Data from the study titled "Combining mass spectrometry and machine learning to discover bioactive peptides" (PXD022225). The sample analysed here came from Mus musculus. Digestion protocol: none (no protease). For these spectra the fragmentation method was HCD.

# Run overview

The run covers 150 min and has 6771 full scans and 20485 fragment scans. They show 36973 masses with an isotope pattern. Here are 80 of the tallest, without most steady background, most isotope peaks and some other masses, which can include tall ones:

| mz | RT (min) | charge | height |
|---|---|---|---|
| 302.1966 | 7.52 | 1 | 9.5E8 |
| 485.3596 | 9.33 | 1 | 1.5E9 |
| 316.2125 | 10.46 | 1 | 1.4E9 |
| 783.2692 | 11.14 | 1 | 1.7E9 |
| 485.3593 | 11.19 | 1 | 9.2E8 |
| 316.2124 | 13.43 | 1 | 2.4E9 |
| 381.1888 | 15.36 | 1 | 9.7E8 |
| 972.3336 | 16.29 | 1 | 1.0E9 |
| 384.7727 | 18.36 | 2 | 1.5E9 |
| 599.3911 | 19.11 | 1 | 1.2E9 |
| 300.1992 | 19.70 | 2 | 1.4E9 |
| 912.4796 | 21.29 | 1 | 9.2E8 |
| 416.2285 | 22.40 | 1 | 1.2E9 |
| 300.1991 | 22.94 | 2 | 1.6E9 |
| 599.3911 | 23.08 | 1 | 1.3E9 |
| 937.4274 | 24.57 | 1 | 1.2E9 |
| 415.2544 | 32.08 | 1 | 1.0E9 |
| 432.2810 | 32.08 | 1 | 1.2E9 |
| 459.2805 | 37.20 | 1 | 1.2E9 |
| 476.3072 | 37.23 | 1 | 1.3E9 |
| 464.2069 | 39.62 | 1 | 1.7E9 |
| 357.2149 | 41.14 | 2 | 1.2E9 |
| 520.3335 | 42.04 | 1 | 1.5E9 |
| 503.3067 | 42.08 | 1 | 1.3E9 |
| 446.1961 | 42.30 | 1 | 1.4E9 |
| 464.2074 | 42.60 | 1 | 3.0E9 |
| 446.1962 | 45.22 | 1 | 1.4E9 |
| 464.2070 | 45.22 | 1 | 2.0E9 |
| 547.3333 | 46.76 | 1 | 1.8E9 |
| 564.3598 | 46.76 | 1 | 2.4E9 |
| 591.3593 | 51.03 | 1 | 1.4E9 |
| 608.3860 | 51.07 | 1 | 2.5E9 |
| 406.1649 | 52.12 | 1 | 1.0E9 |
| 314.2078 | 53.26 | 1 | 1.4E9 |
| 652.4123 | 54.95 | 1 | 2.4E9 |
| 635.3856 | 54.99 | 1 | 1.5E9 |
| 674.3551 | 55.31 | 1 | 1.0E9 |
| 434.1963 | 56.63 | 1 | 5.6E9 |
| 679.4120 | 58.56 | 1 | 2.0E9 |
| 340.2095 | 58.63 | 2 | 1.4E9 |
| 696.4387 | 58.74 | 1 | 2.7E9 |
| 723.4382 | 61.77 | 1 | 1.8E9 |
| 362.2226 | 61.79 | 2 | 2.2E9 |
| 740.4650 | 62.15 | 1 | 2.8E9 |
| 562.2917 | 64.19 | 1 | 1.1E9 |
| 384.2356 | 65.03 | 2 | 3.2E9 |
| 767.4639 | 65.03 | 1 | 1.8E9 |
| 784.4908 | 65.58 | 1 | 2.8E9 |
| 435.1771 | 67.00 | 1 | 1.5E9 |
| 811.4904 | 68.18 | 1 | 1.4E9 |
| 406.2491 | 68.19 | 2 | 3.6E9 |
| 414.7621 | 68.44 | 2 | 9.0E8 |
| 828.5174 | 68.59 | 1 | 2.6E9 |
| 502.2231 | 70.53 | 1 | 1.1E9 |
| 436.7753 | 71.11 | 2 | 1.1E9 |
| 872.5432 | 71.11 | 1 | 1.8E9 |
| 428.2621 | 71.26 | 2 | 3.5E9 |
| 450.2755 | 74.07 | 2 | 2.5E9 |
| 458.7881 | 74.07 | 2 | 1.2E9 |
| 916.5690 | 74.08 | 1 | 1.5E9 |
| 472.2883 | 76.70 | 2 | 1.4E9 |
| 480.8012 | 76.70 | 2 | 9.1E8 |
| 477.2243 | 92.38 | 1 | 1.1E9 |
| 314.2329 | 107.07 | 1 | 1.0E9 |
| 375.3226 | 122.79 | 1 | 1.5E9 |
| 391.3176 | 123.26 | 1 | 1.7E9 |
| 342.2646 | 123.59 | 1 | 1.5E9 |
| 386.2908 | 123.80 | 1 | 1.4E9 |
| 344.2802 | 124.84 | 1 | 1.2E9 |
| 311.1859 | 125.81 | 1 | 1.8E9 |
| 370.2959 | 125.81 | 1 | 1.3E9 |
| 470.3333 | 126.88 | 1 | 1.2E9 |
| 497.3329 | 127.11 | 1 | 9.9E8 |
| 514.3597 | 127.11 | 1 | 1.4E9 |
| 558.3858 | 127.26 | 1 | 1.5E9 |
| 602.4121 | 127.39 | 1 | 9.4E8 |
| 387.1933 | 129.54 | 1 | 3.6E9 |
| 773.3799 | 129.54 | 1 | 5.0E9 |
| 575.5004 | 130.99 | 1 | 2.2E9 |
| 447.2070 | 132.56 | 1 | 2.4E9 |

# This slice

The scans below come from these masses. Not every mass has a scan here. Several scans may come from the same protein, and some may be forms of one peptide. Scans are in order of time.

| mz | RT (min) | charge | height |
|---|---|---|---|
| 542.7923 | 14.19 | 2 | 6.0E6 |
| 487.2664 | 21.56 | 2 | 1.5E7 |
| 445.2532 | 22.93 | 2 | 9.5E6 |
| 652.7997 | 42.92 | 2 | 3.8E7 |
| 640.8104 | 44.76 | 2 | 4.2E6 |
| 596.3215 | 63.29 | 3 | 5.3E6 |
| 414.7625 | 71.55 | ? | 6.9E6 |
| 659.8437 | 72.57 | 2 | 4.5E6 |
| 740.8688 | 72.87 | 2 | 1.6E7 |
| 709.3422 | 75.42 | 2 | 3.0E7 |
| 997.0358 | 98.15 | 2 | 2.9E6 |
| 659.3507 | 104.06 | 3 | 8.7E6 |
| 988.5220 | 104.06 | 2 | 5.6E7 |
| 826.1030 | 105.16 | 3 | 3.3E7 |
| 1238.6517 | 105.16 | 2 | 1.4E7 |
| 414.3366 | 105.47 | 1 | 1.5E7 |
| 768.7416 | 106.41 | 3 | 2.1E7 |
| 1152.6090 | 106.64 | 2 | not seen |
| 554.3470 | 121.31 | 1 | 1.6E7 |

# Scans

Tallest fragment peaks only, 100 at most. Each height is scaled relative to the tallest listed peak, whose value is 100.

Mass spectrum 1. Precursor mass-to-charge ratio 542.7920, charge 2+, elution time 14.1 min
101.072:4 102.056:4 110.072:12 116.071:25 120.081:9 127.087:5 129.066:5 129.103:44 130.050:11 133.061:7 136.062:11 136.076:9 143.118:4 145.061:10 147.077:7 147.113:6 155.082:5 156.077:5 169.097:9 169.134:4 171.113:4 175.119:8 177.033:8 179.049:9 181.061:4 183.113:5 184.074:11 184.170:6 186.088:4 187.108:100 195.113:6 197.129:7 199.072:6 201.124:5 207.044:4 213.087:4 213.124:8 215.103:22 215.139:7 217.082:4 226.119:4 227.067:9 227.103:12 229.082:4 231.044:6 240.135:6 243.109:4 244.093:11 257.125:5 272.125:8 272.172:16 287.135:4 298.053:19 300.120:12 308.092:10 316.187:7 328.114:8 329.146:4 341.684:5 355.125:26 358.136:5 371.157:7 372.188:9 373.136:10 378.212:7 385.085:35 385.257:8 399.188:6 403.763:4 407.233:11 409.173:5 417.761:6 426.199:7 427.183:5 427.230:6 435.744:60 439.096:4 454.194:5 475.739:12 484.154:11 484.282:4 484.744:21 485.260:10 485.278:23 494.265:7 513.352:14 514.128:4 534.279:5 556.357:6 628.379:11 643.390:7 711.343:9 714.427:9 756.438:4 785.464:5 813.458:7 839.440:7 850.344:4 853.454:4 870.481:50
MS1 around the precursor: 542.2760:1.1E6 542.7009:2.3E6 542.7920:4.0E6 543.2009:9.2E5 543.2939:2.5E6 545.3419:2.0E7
Fragment assignments: 116.071 [y1 +P], 272.172 [y2 +R], 385.257 [y3 +I], 513.352 [y4 +K], 628.379 [y5 +D], 756.438 [y6 +Q], 813.458 [y7 +G], 407.233 [y7²⁺], 870.481 [y8 +G], 435.744 [y8²⁺], 485.278 [y9²⁺ +V], 215.103 [b2 +DV], 272.125 [b3 +G], 329.146 [b4 +G], 485.260 [b9²⁺], 853.454 [y8-NH3], 427.230 [y8-NH3²⁺], 187.108 [a2], 534.279 [p-NH3²⁺], 243.109 [int. GGQ], 358.136 [int. GGQD], 372.188 [int. QDK], 101.072 [imm Q]
Candidate: DVGGQDKIRP (confidence 0.99)

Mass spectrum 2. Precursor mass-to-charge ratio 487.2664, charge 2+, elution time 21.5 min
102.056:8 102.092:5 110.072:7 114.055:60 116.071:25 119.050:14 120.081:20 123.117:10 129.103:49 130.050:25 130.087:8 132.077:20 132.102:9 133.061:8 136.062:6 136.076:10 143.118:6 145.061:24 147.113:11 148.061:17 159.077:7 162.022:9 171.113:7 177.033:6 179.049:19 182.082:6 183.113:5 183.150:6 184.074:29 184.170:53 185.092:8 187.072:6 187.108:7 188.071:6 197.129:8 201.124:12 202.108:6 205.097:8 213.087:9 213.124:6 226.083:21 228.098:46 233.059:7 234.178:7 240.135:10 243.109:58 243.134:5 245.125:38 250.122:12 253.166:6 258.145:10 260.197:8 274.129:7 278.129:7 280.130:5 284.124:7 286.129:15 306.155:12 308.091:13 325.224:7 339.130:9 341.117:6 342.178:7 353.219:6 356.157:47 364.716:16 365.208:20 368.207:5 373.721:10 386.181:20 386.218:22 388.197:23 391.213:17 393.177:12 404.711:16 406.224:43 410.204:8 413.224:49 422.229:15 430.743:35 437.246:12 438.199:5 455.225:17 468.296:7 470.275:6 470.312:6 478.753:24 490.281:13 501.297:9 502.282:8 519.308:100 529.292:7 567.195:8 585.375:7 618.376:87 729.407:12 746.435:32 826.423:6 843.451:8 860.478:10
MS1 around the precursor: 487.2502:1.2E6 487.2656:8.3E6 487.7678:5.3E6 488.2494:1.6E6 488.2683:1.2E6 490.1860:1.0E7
Fragment assignments: nothing assigned
Candidate: unassigned

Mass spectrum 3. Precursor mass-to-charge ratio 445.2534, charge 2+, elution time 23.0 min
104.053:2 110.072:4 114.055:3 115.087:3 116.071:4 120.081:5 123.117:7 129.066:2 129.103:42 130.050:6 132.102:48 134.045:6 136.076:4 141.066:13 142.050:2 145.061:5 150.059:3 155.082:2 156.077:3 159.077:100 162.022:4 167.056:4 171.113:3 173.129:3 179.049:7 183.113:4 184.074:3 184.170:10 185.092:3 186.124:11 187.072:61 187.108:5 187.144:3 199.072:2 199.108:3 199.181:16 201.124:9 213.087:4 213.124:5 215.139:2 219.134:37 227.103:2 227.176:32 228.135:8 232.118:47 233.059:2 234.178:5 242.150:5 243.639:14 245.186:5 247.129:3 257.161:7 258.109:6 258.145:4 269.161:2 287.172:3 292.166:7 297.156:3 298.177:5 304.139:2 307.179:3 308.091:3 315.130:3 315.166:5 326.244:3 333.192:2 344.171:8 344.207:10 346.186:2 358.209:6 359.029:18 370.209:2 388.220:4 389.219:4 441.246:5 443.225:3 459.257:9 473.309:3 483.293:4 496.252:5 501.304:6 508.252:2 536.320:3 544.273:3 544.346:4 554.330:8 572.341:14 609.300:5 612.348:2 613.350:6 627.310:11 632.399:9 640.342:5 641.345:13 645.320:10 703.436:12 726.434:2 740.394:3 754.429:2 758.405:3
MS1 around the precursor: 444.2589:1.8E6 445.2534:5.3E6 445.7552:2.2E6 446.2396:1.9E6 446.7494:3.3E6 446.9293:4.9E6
Fragment assignments: 132.102 [y1 +L], 245.186 [y2 +I], 632.399 [y6], 703.436 [y7 +A], 187.072 [b2 +DA], 258.109 [b3 +A], 315.130 [b4 +G], 443.225 [b5 +K], 544.273 [b6 +T], 645.320 [b7 +T], 758.405 [b8 +I], 227.176 [y2-H2O], 627.310 [b7-H2O], 740.394 [b8-H2O], 159.077 [a2], 257.161 [int. AGK], 269.161 [int. GKT-H2O], 287.172 [int. GKT], 358.209 [int. AGKT], 388.220 [int. GKTT]
Candidate: DAAGKTTIL (confidence 0.99)

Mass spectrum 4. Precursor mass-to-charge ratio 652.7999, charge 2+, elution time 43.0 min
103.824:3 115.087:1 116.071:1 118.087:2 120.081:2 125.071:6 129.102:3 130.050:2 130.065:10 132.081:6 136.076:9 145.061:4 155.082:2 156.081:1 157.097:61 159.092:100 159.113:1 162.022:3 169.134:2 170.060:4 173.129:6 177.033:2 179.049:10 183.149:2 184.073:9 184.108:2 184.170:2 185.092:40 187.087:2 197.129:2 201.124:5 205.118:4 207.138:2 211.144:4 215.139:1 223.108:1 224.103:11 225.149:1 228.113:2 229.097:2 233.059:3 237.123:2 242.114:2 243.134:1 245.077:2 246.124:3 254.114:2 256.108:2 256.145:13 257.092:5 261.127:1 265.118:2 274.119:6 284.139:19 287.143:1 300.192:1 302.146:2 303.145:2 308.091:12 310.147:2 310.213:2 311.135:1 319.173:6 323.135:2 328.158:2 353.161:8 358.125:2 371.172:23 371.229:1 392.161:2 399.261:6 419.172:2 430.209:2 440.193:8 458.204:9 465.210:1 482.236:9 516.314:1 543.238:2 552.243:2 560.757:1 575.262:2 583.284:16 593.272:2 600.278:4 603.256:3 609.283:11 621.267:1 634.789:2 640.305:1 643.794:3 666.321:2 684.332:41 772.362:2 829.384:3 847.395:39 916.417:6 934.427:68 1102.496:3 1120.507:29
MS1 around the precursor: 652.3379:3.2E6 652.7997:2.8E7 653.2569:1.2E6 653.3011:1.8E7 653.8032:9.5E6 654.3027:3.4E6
Fragment assignments: 319.173 [y3 +RGS], 482.236 [y4 +Y], 583.284 [y5 +T], 684.332 [y6 +T], 847.395 [y7 +Y], 934.427 [y8 +S], 1120.507 [y9 +W], 560.757 [y9²⁺], 609.283 [y10²⁺ +P], 185.092 [b2 +SP], 371.172 [b3 +W], 458.204 [b4 +S], 621.267 [b5 +Y], 600.278 [b10²⁺], 145.061 [y2-H2O], 302.146 [y3-NH3], 465.210 [y4-NH3], 666.321 [y6-H2O], 829.384 [y7-H2O], 916.417 [y8-H2O], 1102.496 [y9-H2O], 552.243 [y9-NH3²⁺], 353.161 [b3-H2O], 440.193 [b4-H2O], 603.256 [b5-H2O], 157.097 [a2], 430.209 [a4], 593.272 [a5], 643.794 [p-H2O²⁺], 237.123 [int. YT-CO], 246.124 [int. WS-CO], 256.108 [int. WS-H2O], 256.145 [int. PW-CO], 265.118 [int. YT], 274.119 [int. WS], 284.139 [int. PW], 136.076 [imm Y], 159.092 [imm W]
Candidate: SPWSYTTYRGS (confidence 0.99)

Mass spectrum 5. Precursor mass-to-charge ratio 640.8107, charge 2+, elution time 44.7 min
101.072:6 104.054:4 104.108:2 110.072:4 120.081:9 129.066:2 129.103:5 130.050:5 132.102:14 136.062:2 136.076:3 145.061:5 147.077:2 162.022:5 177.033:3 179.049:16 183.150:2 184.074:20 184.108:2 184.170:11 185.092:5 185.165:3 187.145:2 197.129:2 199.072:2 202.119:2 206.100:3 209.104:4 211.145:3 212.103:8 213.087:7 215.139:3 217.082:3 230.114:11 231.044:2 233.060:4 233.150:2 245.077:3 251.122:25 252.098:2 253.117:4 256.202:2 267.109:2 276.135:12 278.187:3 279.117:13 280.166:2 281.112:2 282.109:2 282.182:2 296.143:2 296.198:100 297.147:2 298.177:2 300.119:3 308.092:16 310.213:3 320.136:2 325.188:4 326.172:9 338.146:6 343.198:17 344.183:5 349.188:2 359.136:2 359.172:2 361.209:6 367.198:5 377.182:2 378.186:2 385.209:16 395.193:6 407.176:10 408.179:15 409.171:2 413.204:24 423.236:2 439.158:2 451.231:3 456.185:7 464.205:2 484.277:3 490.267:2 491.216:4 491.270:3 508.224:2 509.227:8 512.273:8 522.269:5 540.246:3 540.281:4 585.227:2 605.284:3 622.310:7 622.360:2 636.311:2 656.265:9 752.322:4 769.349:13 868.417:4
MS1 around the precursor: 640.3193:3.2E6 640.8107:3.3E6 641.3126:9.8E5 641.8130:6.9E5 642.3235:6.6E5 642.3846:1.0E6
Fragment assignments: 456.185 [y4], 585.227 [y5 +E], 656.265 [y6 +A], 769.349 [y7 +I], 868.417 [y8 +V], 199.072 [b2 +(pyro)-QS], 300.119 [b3 +T], 413.204 [b4 +L], 512.273 [b5 +V], 439.158 [y4-NH3], 752.322 [y7-NH3], 282.109 [b3-H2O], 395.193 [b4-H2O], 385.209 [a4], 484.277 [a5], 101.072 [imm Q], 110.072 [imm H]
Candidate: (pyro)-QSTLVIAEHAND (confidence 0.90)

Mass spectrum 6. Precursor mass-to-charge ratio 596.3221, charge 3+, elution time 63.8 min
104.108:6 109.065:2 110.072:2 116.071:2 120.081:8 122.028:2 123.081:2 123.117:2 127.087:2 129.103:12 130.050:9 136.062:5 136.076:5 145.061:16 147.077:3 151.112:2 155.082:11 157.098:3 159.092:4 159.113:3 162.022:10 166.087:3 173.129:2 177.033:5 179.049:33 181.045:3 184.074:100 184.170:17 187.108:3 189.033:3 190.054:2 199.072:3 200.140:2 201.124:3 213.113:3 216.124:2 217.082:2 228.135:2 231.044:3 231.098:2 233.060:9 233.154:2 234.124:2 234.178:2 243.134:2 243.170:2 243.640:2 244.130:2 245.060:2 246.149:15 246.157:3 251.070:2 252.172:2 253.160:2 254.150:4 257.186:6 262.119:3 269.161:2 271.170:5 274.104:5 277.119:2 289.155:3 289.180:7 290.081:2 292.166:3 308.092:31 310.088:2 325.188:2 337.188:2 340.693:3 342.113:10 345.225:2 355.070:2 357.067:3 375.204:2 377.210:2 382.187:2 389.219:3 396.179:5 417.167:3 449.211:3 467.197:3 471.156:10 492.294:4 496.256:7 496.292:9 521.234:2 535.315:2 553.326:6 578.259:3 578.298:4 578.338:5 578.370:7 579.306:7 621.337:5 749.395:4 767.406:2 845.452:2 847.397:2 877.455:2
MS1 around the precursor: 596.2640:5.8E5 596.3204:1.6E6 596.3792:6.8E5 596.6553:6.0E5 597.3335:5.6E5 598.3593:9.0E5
Fragment assignments: 246.157 [y2 +RA], 345.225 [y3 +V], 492.294 [y4 +F], 621.337 [y5 +E], 749.395 [y6 +Q], 375.204 [y6²⁺], 877.455 [y7 +Q], 496.256 [y8²⁺ +N], 767.406 [y13²⁺], 845.452 [y15²⁺ +GV], 155.082 [b2 +PG], 254.150 [b3 +V], 337.188 [b4-H2O], 127.087 [a2], 120.081 [imm F]
Candidate: PGVTVKDVNQQEFVRA (confidence 0.90)

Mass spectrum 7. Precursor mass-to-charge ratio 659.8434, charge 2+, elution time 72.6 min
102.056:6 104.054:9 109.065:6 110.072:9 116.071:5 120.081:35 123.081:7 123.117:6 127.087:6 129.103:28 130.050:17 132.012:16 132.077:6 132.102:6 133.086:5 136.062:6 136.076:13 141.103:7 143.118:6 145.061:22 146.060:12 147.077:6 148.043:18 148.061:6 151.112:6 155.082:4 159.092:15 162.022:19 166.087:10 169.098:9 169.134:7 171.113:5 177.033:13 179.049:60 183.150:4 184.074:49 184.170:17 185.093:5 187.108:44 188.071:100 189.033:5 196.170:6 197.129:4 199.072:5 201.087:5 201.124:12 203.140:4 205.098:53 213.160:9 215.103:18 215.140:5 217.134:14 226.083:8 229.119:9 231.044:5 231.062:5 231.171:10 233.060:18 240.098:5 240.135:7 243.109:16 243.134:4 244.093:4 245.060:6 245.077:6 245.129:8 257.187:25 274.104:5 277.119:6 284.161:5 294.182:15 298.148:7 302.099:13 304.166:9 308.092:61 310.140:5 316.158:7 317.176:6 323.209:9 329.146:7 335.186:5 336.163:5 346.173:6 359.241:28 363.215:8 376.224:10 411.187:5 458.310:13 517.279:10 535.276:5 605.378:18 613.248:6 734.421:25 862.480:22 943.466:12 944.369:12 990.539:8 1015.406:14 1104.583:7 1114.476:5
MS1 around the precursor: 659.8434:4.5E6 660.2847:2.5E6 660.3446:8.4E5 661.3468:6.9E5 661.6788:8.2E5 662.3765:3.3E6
Fragment assignments: 132.102 [y1 +L], 203.140 [y2 +A], 359.241 [y3 +R], 458.310 [y4 +V], 605.378 [y5 +F], 734.421 [y6 +E], 862.480 [y7 +Q], 990.539 [y8 +Q], 1104.583 [y9 +N], 215.103 [b2 +DV], 329.146 [b3 +N], 187.108 [a2], 102.056 [imm E], 120.081 [imm F]
Candidate: DVNQQEFVRAL (confidence 0.99)

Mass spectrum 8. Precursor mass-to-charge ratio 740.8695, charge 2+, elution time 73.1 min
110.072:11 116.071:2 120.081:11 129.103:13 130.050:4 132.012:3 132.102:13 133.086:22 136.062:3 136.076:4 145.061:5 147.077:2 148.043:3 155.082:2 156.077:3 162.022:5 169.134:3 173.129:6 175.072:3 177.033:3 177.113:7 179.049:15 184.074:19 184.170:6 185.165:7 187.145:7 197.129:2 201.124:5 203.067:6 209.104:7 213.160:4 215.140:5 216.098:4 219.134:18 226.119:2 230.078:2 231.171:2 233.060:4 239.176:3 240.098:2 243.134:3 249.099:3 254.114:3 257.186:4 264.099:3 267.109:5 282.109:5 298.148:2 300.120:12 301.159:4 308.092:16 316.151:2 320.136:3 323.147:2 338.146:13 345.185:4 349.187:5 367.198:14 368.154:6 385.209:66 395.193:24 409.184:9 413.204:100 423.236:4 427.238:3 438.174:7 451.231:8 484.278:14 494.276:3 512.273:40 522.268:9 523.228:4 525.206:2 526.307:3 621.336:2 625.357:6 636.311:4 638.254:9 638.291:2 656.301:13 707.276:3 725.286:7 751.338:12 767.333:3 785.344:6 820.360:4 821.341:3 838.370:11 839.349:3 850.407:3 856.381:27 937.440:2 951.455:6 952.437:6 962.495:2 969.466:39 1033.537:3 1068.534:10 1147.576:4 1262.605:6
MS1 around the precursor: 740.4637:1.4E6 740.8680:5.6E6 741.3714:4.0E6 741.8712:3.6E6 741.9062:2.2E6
Compared with scan 5, this peptide measures about 200.12 Da heavier. Shared peaks include scan 5's b3, b4 and b5. Shifted by that mass: scan 5's y4 to 656.301 (y6 here), y5 to 785.344 (y7 here), y6 to 856.381 (y8 here), y7 to 969.466 (y9 here), y8 to 1068.534 (y10 here).
Fragment assignments: 132.102 [y1 +L], 219.134 [y2 +S], 656.301 [y6], 785.344 [y7 +E], 856.381 [y8 +A], 969.466 [y9 +I], 1068.534 [y10 +V], 300.120 [b3 +(pyro)-QST], 413.204 [b4 +L], 512.273 [b5 +V], 625.357 [b6 +I], 962.495 [b9 +AEH], 1033.537 [b10 +A], 1147.576 [b11 +N], 1262.605 [b12 +D], 201.124 [y2-H2O], 316.151 [y3-H2O], 638.291 [y6-H2O], 767.333 [y7-H2O], 838.370 [y8-H2O], 839.349 [y8-NH3], 951.455 [y9-H2O], 952.437 [y9-NH3], 282.109 [b3-H2O], 395.193 [b4-H2O], 385.209 [a4], 484.278 [a5], 175.072 [int. DS-CO], 185.165 [int. LV-CO], 187.145 [int. TL-CO], 197.129 [int. TL-H2O], 203.067 [int. DS], 209.104 [int. HA], 213.160 [int. LV], 215.140 [int. TL], 230.078 [int. ND], 249.099 [int. EH-H2O], 267.109 [int. EH], 320.136 [int. AEH-H2O], 323.147 [int. HAN], 338.146 [int. AEH], 409.184 [int. AEHA], 438.174 [int. HAND], 451.231 [int. IAEH], 110.072 [imm H]
Candidate: (pyro)-QSTLVIAEHANDSL (confidence 0.99)

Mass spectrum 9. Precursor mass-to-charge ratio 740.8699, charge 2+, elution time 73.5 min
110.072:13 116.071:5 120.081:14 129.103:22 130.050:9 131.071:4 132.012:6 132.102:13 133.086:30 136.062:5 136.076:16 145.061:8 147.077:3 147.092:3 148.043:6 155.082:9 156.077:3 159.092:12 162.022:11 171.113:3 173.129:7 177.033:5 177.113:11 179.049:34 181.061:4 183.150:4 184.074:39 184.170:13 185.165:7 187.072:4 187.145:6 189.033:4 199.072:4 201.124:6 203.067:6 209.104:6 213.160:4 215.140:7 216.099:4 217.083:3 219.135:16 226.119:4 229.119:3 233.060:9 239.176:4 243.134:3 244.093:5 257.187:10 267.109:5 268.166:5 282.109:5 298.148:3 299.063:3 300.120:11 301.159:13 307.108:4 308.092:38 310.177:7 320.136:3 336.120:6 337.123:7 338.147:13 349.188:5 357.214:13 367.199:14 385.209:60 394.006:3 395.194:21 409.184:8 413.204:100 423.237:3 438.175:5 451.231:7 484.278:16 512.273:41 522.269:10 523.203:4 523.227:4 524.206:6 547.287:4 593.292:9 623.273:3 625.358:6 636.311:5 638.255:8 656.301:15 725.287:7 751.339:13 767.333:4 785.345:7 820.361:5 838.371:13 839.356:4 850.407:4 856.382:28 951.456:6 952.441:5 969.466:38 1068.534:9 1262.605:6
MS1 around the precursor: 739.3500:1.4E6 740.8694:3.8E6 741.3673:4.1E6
The same precursor as scan 8 and at about the same time. Shared peaks include scan 8's b12, y1, y2, y6, y7, y8, y9 and y10.
Fragment assignments: 132.102 [y1 +L], 219.135 [y2 +S], 656.301 [y6], 785.345 [y7 +E], 856.382 [y8 +A], 969.466 [y9 +I], 1068.534 [y10 +V], 199.072 [b2 +(pyro)-QS], 300.120 [b3 +T], 413.204 [b4 +L], 512.273 [b5 +V], 625.358 [b6 +I], 1262.605 [b12], 201.124 [y2-H2O], 767.333 [y7-H2O], 838.371 [y8-H2O], 839.356 [y8-NH3], 951.456 [y9-H2O], 952.441 [y9-NH3], 181.061 [b2-H2O], 282.109 [b3-H2O], 395.194 [b4-H2O], 385.209 [a4], 484.278 [a5], 320.136 [int. AEH-H2O], 338.147 [int. AEH], 409.184 [int. AEHA], 438.175 [int. HAND], 451.231 [int. IAEH], 110.072 [imm H]
Candidate: (pyro)-QSTLVIAEHANDSL (confidence 0.99)

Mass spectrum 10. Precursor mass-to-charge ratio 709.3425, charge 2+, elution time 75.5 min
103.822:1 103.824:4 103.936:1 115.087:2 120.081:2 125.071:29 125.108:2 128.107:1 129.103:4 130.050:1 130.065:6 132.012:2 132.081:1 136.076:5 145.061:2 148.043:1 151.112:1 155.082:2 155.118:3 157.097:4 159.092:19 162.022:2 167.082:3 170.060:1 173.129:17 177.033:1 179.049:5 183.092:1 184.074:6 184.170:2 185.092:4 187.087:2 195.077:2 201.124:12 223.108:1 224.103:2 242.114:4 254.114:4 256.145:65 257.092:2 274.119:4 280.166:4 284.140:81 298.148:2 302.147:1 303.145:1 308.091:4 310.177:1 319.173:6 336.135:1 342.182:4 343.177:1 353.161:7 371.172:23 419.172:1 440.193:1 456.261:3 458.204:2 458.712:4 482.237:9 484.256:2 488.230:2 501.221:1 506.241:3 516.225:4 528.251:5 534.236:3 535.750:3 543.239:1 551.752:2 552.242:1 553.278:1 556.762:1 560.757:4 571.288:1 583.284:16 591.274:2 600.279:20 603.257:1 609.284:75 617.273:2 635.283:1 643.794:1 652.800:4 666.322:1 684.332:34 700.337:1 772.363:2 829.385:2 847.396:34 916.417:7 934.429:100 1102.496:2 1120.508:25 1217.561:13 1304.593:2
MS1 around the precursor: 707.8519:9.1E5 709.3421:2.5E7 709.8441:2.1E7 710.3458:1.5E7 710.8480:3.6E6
Compared with scan 4, the neutral mass is about 113.09 Da heavier. The peaks in common include scan 4's y4, y5, y6, y7, y8, y9, y9²⁺ and y10²⁺. Shifted by that mass: that scan's b3 to 484.256 (b4 here), b4 to 571.288 (b5 here).
Fragment assignments: 319.173 [y3 +RGS], 482.237 [y4 +Y], 583.284 [y5 +T], 684.332 [y6 +T], 847.396 [y7 +Y], 934.429 [y8 +S], 1120.508 [y9 +W], 560.757 [y9²⁺], 1217.561 [y10 +P], 609.284 [y10²⁺], 1304.593 [y11 +S], 652.800 [y11²⁺], 201.124 [b2 +LS], 484.256 [b4 +PW], 571.288 [b5 +S], 145.061 [y2-H2O], 302.147 [y3-NH3], 666.322 [y6-H2O], 829.385 [y7-H2O], 916.417 [y8-H2O], 458.712 [y8-H2O²⁺], 1102.496 [y9-H2O], 551.752 [y9-H2O²⁺], 552.242 [y9-NH3²⁺], 600.279 [y10-H2O²⁺], 643.794 [y11-H2O²⁺], 280.166 [b3-H2O], 553.278 [b5-H2O], 173.129 [a2], 456.261 [a4], 700.337 [p-H2O²⁺], 157.097 [int. SP-CO], 167.082 [int. SP-H2O], 185.092 [int. SP], 256.145 [int. PW-CO], 274.119 [int. WS], 284.140 [int. PW], 353.161 [int. SPW-H2O], 371.172 [int. SPW], 458.204 [int. SPWS], 534.236 [int. PWSY], 635.283 [int. PWSYT], 136.076 [imm Y], 159.092 [imm W]
Candidate: LSPWSYTTYRGS (confidence 0.99)

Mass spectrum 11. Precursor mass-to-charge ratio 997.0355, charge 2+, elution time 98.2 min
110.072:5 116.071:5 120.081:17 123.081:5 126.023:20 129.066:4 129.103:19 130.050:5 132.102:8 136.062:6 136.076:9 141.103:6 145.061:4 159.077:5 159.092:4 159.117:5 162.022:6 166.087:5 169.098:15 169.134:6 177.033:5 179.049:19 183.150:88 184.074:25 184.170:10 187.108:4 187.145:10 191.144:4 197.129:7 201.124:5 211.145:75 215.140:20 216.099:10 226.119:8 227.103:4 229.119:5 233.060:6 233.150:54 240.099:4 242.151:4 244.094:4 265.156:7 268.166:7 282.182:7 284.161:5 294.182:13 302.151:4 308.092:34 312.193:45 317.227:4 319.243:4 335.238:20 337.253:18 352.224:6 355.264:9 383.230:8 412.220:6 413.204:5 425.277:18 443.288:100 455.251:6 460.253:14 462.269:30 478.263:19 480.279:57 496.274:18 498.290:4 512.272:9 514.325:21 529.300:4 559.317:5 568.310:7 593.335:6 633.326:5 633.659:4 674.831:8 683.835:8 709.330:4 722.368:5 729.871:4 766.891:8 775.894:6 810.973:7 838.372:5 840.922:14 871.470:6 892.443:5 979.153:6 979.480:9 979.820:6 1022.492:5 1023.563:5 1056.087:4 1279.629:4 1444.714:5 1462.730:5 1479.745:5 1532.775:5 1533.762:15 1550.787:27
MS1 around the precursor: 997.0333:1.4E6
Fragment assignments: 132.102 [y1 +L], 233.150 [y2 +T], 443.288 [y4 +PI], 514.325 [y5 +A], 216.099 [b2 +QS], 529.300 [b5 +TLV], 1279.629 [b12], 683.835 [b13²⁺ +S], 1479.745 [b14 +L], 1550.787 [b15 +A], 775.894 [b15²⁺], 215.140 [y2-H2O], 425.277 [y4-H2O], 412.220 [b4-H2O], 413.204 [b4-NH3], 512.272 [b5-NH3], 674.831 [b13-H2O²⁺], 1462.730 [b14-NH3], 1532.775 [b15-H2O], 1533.762 [b15-NH3], 766.891 [b15-H2O²⁺], 282.182 [int. LAP], 294.182 [int. PIT-H2O], 312.193 [int. PIT], 383.230 [int. APIT], 110.072 [imm H]
Candidate: QSTLVIAEHANDSLAPITL (confidence 0.90)

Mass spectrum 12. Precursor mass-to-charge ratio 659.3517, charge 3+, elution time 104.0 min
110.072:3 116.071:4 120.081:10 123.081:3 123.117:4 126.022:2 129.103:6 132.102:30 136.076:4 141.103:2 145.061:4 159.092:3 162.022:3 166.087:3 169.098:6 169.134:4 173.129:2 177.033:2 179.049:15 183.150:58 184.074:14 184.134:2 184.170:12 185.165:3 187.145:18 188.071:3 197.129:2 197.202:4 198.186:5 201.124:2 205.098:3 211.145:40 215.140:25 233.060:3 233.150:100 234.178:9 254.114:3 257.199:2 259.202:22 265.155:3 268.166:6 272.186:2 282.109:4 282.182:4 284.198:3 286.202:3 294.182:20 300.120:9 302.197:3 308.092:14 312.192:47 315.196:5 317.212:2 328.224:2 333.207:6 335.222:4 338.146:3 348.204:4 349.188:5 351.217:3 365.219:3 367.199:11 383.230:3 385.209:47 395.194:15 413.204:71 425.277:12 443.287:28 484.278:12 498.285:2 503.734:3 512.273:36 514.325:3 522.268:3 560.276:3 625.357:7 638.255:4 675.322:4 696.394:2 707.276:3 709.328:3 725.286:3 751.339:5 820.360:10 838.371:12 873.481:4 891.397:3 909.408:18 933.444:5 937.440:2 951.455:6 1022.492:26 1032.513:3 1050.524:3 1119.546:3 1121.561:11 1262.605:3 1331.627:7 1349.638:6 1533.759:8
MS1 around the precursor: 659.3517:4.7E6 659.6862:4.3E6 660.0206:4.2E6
Relative to scan 11, the neutral mass is about 17.02 Da lighter. Shared peaks include that scan's y1, y2, y4 and y5. Moved by the same mass, divided by the ion's charge: that scan's b5 to 512.273, b12 to 1262.605, b13²⁺ to 675.322, b15 to 1533.759.
Fragment assignments: 132.102 [y1 +L], 233.150 [y2 +T], 443.287 [y4 +PI], 514.325 [y5 +A], 300.120 [b3 +(pyro)-QST], 413.204 [b4 +L], 512.273 [b5 +V], 625.357 [b6 +I], 696.394 [b7 +A], 1262.605 [b12], 1349.638 [b13 +S], 675.322 [b13²⁺], 1533.759 [b15 +LA], 215.140 [y2-H2O], 328.224 [y3-H2O], 425.277 [y4-H2O], 282.109 [b3-H2O], 395.194 [b4-H2O], 1331.627 [b13-H2O], 385.209 [a4], 484.278 [a5], 282.182 [int. LAP], 284.198 [int. VIA], 294.182 [int. PIT-H2O], 312.192 [int. PIT], 338.146 [int. AEH], 383.230 [int. APIT], 110.072 [imm H]
Candidate: (pyro)-QSTLVIAEHANDSLAPITL (confidence 0.99)

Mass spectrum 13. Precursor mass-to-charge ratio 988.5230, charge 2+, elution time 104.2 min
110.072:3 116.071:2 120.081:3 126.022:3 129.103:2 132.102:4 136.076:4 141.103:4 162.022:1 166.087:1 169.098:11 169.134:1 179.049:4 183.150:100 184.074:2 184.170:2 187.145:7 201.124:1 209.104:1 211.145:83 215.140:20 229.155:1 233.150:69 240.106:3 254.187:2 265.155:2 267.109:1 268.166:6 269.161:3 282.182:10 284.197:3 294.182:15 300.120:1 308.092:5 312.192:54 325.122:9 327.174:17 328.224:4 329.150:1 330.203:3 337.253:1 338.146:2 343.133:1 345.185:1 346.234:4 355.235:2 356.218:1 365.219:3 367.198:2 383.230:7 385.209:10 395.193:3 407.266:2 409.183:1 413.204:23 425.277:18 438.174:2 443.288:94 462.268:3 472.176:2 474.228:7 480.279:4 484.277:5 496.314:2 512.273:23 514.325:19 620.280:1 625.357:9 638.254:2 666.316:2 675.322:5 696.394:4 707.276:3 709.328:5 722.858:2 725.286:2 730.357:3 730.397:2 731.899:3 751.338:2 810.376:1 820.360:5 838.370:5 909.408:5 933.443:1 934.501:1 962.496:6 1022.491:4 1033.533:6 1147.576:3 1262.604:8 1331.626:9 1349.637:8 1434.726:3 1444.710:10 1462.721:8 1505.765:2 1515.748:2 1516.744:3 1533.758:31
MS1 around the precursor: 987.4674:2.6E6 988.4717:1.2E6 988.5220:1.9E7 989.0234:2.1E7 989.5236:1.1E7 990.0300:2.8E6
The same neutral mass as scan 12, at another charge and at about the same time. Recurring here: scan 12's b12, b13, b13²⁺, b15, y1, y2, y4 and y5.
Fragment assignments: 132.102 [y1 +L], 233.150 [y2 +T], 346.234 [y3 +I], 443.288 [y4 +P], 514.325 [y5 +A], 300.120 [b3 +(pyro)-QST], 413.204 [b4 +L], 512.273 [b5 +V], 625.357 [b6 +I], 696.394 [b7 +A], 962.496 [b9 +EH], 1033.533 [b10 +A], 1147.576 [b11 +N], 1262.604 [b12 +D], 1349.637 [b13 +S], 675.322 [b13²⁺], 1462.721 [b14 +L], 1533.758 [b15 +A], 215.140 [y2-H2O], 328.224 [y3-H2O], 425.277 [y4-H2O], 496.314 [y5-H2O], 395.193 [b4-H2O], 1331.626 [b13-H2O], 666.316 [b13-H2O²⁺], 1444.710 [b14-H2O], 722.858 [b14-H2O²⁺], 1515.748 [b15-H2O], 1516.744 [b15-NH3], 385.209 [a4], 484.277 [a5], 934.501 [a9], 1434.726 [a14], 1505.765 [a15], 141.103 [int. AP-CO], 169.098 [int. AP], 183.150 [int. PI-CO], 201.124 [int. SL], 209.104 [int. HA], 211.145 [int. PI], 267.109 [int. EH], 282.182 [int. LAP], 284.197 [int. VIA], 294.182 [int. PIT-H2O], 312.192 [int. PIT], 338.146 [int. AEH], 383.230 [int. APIT], 409.183 [int. AEHA], 438.174 [int. HAND], 110.072 [imm H]
Candidate: (pyro)-QSTLVIAEHANDSLAPITL (confidence 0.99)

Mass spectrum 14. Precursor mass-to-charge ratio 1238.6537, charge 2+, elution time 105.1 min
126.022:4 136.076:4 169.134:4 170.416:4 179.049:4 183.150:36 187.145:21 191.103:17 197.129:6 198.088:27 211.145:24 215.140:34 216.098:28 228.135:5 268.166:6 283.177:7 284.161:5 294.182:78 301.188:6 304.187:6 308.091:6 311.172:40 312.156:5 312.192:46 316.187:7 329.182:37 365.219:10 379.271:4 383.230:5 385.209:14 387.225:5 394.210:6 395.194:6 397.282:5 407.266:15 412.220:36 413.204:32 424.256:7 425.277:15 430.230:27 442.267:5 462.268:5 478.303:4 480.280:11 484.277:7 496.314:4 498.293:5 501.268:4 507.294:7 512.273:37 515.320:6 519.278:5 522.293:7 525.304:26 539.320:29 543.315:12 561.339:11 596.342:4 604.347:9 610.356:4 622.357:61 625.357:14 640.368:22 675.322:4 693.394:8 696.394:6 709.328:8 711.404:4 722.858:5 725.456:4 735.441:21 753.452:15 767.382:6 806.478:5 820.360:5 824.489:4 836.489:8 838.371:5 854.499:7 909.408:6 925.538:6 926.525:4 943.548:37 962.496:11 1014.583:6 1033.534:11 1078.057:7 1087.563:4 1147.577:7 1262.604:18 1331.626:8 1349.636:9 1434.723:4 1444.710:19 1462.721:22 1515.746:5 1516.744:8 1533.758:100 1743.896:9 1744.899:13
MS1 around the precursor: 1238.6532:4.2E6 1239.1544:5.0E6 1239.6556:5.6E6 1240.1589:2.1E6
Compared with scan 12, this peptide measures about 500.26 Da heavier. Recurring here: that scan's b4, b5, b6, b7, b12, b13, b13²⁺ and b15. Shifted by that mass: scan 12's y4 to 943.548 (y9 here), y5 to 1014.583 (y10 here).
Fragment assignments: 191.103 [y2 +TA], 304.187 [y3 +I], 519.278 [y5 +NT], 943.548 [y9], 1014.583 [y10 +A], 413.204 [b4], 512.273 [b5 +V], 625.357 [b6 +I], 696.394 [b7 +A], 962.496 [b9 +EH], 1033.534 [b10 +A], 1147.577 [b11 +N], 1262.604 [b12 +D], 1349.636 [b13 +S], 675.322 [b13²⁺], 1462.721 [b14 +L], 1533.758 [b15 +A], 767.382 [b15²⁺], 1743.896 [b17 +PI], 387.225 [y4-H2O], 501.268 [y5-H2O], 925.538 [y9-H2O], 926.525 [y9-NH3], 395.194 [b4-H2O], 1331.626 [b13-H2O], 1444.710 [b14-H2O], 722.858 [b14-H2O²⁺], 1515.746 [b15-H2O], 1516.744 [b15-NH3], 1078.057 [b21-H2O²⁺], 385.209 [a4], 484.277 [a5], 1434.723 [a14], 294.182 [int. PIT-H2O], 311.172 [int. TLN-H2O], 312.192 [int. PIT], 316.187 [int. TIT], 329.182 [int. TLN], 383.230 [int. APIT], 397.282 [int. LVIA], 425.277 [int. PITL], 430.230 [int. TLNT], 442.267 [int. ITLN], 539.320 [int. PITLN], 640.368 [int. PITLNT], 1744.899 [b17 isotope]
Candidate: (pyro)-QSTLVIAEHANDSLAPITLNTITA (confidence 0.99)

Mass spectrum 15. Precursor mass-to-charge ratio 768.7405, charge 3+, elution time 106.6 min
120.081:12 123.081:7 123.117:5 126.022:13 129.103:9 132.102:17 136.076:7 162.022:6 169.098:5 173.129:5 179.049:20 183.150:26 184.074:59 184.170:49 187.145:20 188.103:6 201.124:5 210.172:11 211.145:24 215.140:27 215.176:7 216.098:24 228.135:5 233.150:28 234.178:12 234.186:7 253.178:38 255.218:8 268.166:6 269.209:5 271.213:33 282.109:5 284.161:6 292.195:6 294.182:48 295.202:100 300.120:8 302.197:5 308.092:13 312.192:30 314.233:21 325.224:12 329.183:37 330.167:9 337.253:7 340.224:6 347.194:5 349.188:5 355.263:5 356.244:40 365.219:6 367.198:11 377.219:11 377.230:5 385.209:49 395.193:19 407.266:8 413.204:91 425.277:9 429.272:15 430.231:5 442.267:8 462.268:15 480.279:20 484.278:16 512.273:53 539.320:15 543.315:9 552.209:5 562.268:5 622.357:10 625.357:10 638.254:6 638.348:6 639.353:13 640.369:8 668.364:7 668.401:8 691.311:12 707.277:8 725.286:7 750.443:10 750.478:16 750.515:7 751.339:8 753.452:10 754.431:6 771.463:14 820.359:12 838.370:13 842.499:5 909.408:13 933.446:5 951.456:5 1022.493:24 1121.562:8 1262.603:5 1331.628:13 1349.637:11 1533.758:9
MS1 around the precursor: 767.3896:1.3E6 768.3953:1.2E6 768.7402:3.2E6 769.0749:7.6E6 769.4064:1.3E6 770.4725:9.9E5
Against scan 14, the neutral mass is about 172.09 Da lighter. Shared peaks include scan 14's b4, b5, b6, b12, b13 and b15. Moved by the same mass: scan 14's y5 to 347.194 (y3 here), y9 to 771.463 (y7 here), y10 to 842.499 (y8 here).
Fragment assignments: 132.102 [y1 +I], 233.150 [y2 +T], 347.194 [y3 +N], 771.463 [y7], 842.499 [y8 +A], 300.120 [b3 +(pyro)-QST], 413.204 [b4 +L], 512.273 [b5 +V], 625.357 [b6 +I], 1262.603 [b12], 1349.637 [b13 +S], 1533.758 [b15 +LA], 215.140 [y2-H2O], 329.183 [y3-H2O], 330.167 [y3-NH3], 442.267 [y4-H2O], 543.315 [y5-H2O], 753.452 [y7-H2O], 754.431 [y7-NH3], 282.109 [b3-H2O], 395.193 [b4-H2O], 1331.628 [b13-H2O], 385.209 [a4], 484.278 [a5], 294.182 [int. PIT-H2O], 312.192 [int. PIT], 425.277 [int. PITL], 430.231 [int. TLNT], 539.320 [int. PITLN], 640.369 [int. PITLNT]
Candidate: (pyro)-QSTLVIAEHANDSLAPITLNTI (confidence 0.99)

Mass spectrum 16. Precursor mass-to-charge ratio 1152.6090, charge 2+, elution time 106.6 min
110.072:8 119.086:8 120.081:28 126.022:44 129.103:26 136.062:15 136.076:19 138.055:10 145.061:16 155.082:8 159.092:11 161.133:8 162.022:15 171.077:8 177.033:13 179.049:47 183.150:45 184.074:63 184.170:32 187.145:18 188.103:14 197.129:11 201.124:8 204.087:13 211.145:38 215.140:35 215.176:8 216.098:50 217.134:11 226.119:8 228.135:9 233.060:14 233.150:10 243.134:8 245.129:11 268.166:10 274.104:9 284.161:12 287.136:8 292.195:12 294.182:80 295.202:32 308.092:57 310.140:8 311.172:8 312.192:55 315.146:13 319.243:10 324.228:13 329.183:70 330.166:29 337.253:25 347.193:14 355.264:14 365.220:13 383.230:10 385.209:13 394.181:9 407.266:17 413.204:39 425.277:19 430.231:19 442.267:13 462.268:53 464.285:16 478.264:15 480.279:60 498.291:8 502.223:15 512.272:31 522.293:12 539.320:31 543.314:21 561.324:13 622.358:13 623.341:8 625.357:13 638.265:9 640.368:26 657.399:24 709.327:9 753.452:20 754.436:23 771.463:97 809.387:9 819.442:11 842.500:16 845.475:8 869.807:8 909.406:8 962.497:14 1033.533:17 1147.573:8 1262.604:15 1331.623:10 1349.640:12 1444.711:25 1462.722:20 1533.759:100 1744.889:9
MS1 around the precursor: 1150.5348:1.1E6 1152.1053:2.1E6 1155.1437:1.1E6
Same neutral mass as scan 15, at another charge and at about the same time. Shared peaks include scan 15's b6, b12, b13, b15, y2, y3, y7 and y8.
Fragment assignments: 233.150 [y2 +TI], 347.193 [y3 +N], 561.324 [y5 +TL], 771.463 [y7 +PI], 842.500 [y8 +A], 413.204 [b4], 512.272 [b5 +V], 625.357 [b6 +I], 962.497 [b9 +AEH], 1033.533 [b10 +A], 1147.573 [b11 +N], 1262.604 [b12 +D], 1349.640 [b13 +S], 1462.722 [b14 +L], 1533.759 [b15 +A], 215.140 [y2-H2O], 329.183 [y3-H2O], 330.166 [y3-NH3], 442.267 [y4-H2O], 543.314 [y5-H2O], 753.452 [y7-H2O], 754.436 [y7-NH3], 1331.623 [b13-H2O], 1444.711 [b14-H2O], 171.077 [a2], 385.209 [a4], 294.182 [int. PIT-H2O], 312.192 [int. PIT], 383.230 [int. APIT], 425.277 [int. PITL], 430.231 [int. TLNT], 539.320 [int. PITLN], 640.368 [int. PITLNT], 110.072 [imm H]
Candidate: (pyro)-QSTLVIAEHANDSLAPITLNTI (confidence 0.99)

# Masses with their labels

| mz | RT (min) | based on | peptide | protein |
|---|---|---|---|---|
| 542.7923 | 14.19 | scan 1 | DVGGQDKIRP | Arf1 (or a close relative) |
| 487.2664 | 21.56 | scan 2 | unassigned | - |
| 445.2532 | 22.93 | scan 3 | DAAGKTTIL | Arf1 (or a close relative) |
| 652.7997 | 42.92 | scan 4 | SPWSYTTYRGS | Urah |
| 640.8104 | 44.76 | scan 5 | (pyro)-QSTLVIAEHAND | Etfa |
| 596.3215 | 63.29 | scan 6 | PGVTVKDVNQQEFVRA | Rps19 |
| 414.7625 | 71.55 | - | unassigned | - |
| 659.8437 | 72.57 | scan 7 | DVNQQEFVRAL | Rps19 |
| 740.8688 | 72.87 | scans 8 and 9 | (pyro)-QSTLVIAEHANDSL | Etfa |
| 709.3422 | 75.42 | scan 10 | LSPWSYTTYRGS | Urah |
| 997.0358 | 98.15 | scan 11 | QSTLVIAEHANDSLAPITL | Etfa |
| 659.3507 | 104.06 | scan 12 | (pyro)-QSTLVIAEHANDSLAPITL | Etfa |
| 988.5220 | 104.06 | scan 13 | (pyro)-QSTLVIAEHANDSLAPITL | Etfa |
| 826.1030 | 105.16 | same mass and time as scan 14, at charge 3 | (pyro)-QSTLVIAEHANDSLAPITLNTITA | Etfa |
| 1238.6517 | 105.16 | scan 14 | (pyro)-QSTLVIAEHANDSLAPITLNTITA | Etfa |
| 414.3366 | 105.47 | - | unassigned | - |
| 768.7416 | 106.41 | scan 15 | (pyro)-QSTLVIAEHANDSLAPITLNTI | Etfa |
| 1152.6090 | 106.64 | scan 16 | (pyro)-QSTLVIAEHANDSLAPITLNTI | Etfa |
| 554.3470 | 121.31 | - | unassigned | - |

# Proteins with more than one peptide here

- Scans 1 and 3: 2 peptides of ADP-ribosylation factor 1 (Arf1, P84078). These scans cover residues 26-34 and 67-76 of its 181 residues. Each could also come from a close relative.
- Scans 4 and 10: 2 peptides of 5-hydroxyisourate hydrolase (Urah, Q9CRB3). These scans cover residues 107-118 of its 118 residues.
- Scans 5, 8, 9, 11, 12, 13, 14, 15 and 16: 5 peptides of Electron transfer flavoprotein subunit alpha, mitochondrial (Etfa, Q99LC5). These scans cover residues 20-43 of its 333 residues.
- Scans 6 and 7: 2 peptides of Small ribosomal subunit protein eS19 (Rps19, Q9CZX8). These scans cover residues 2-18 of its 145 residues.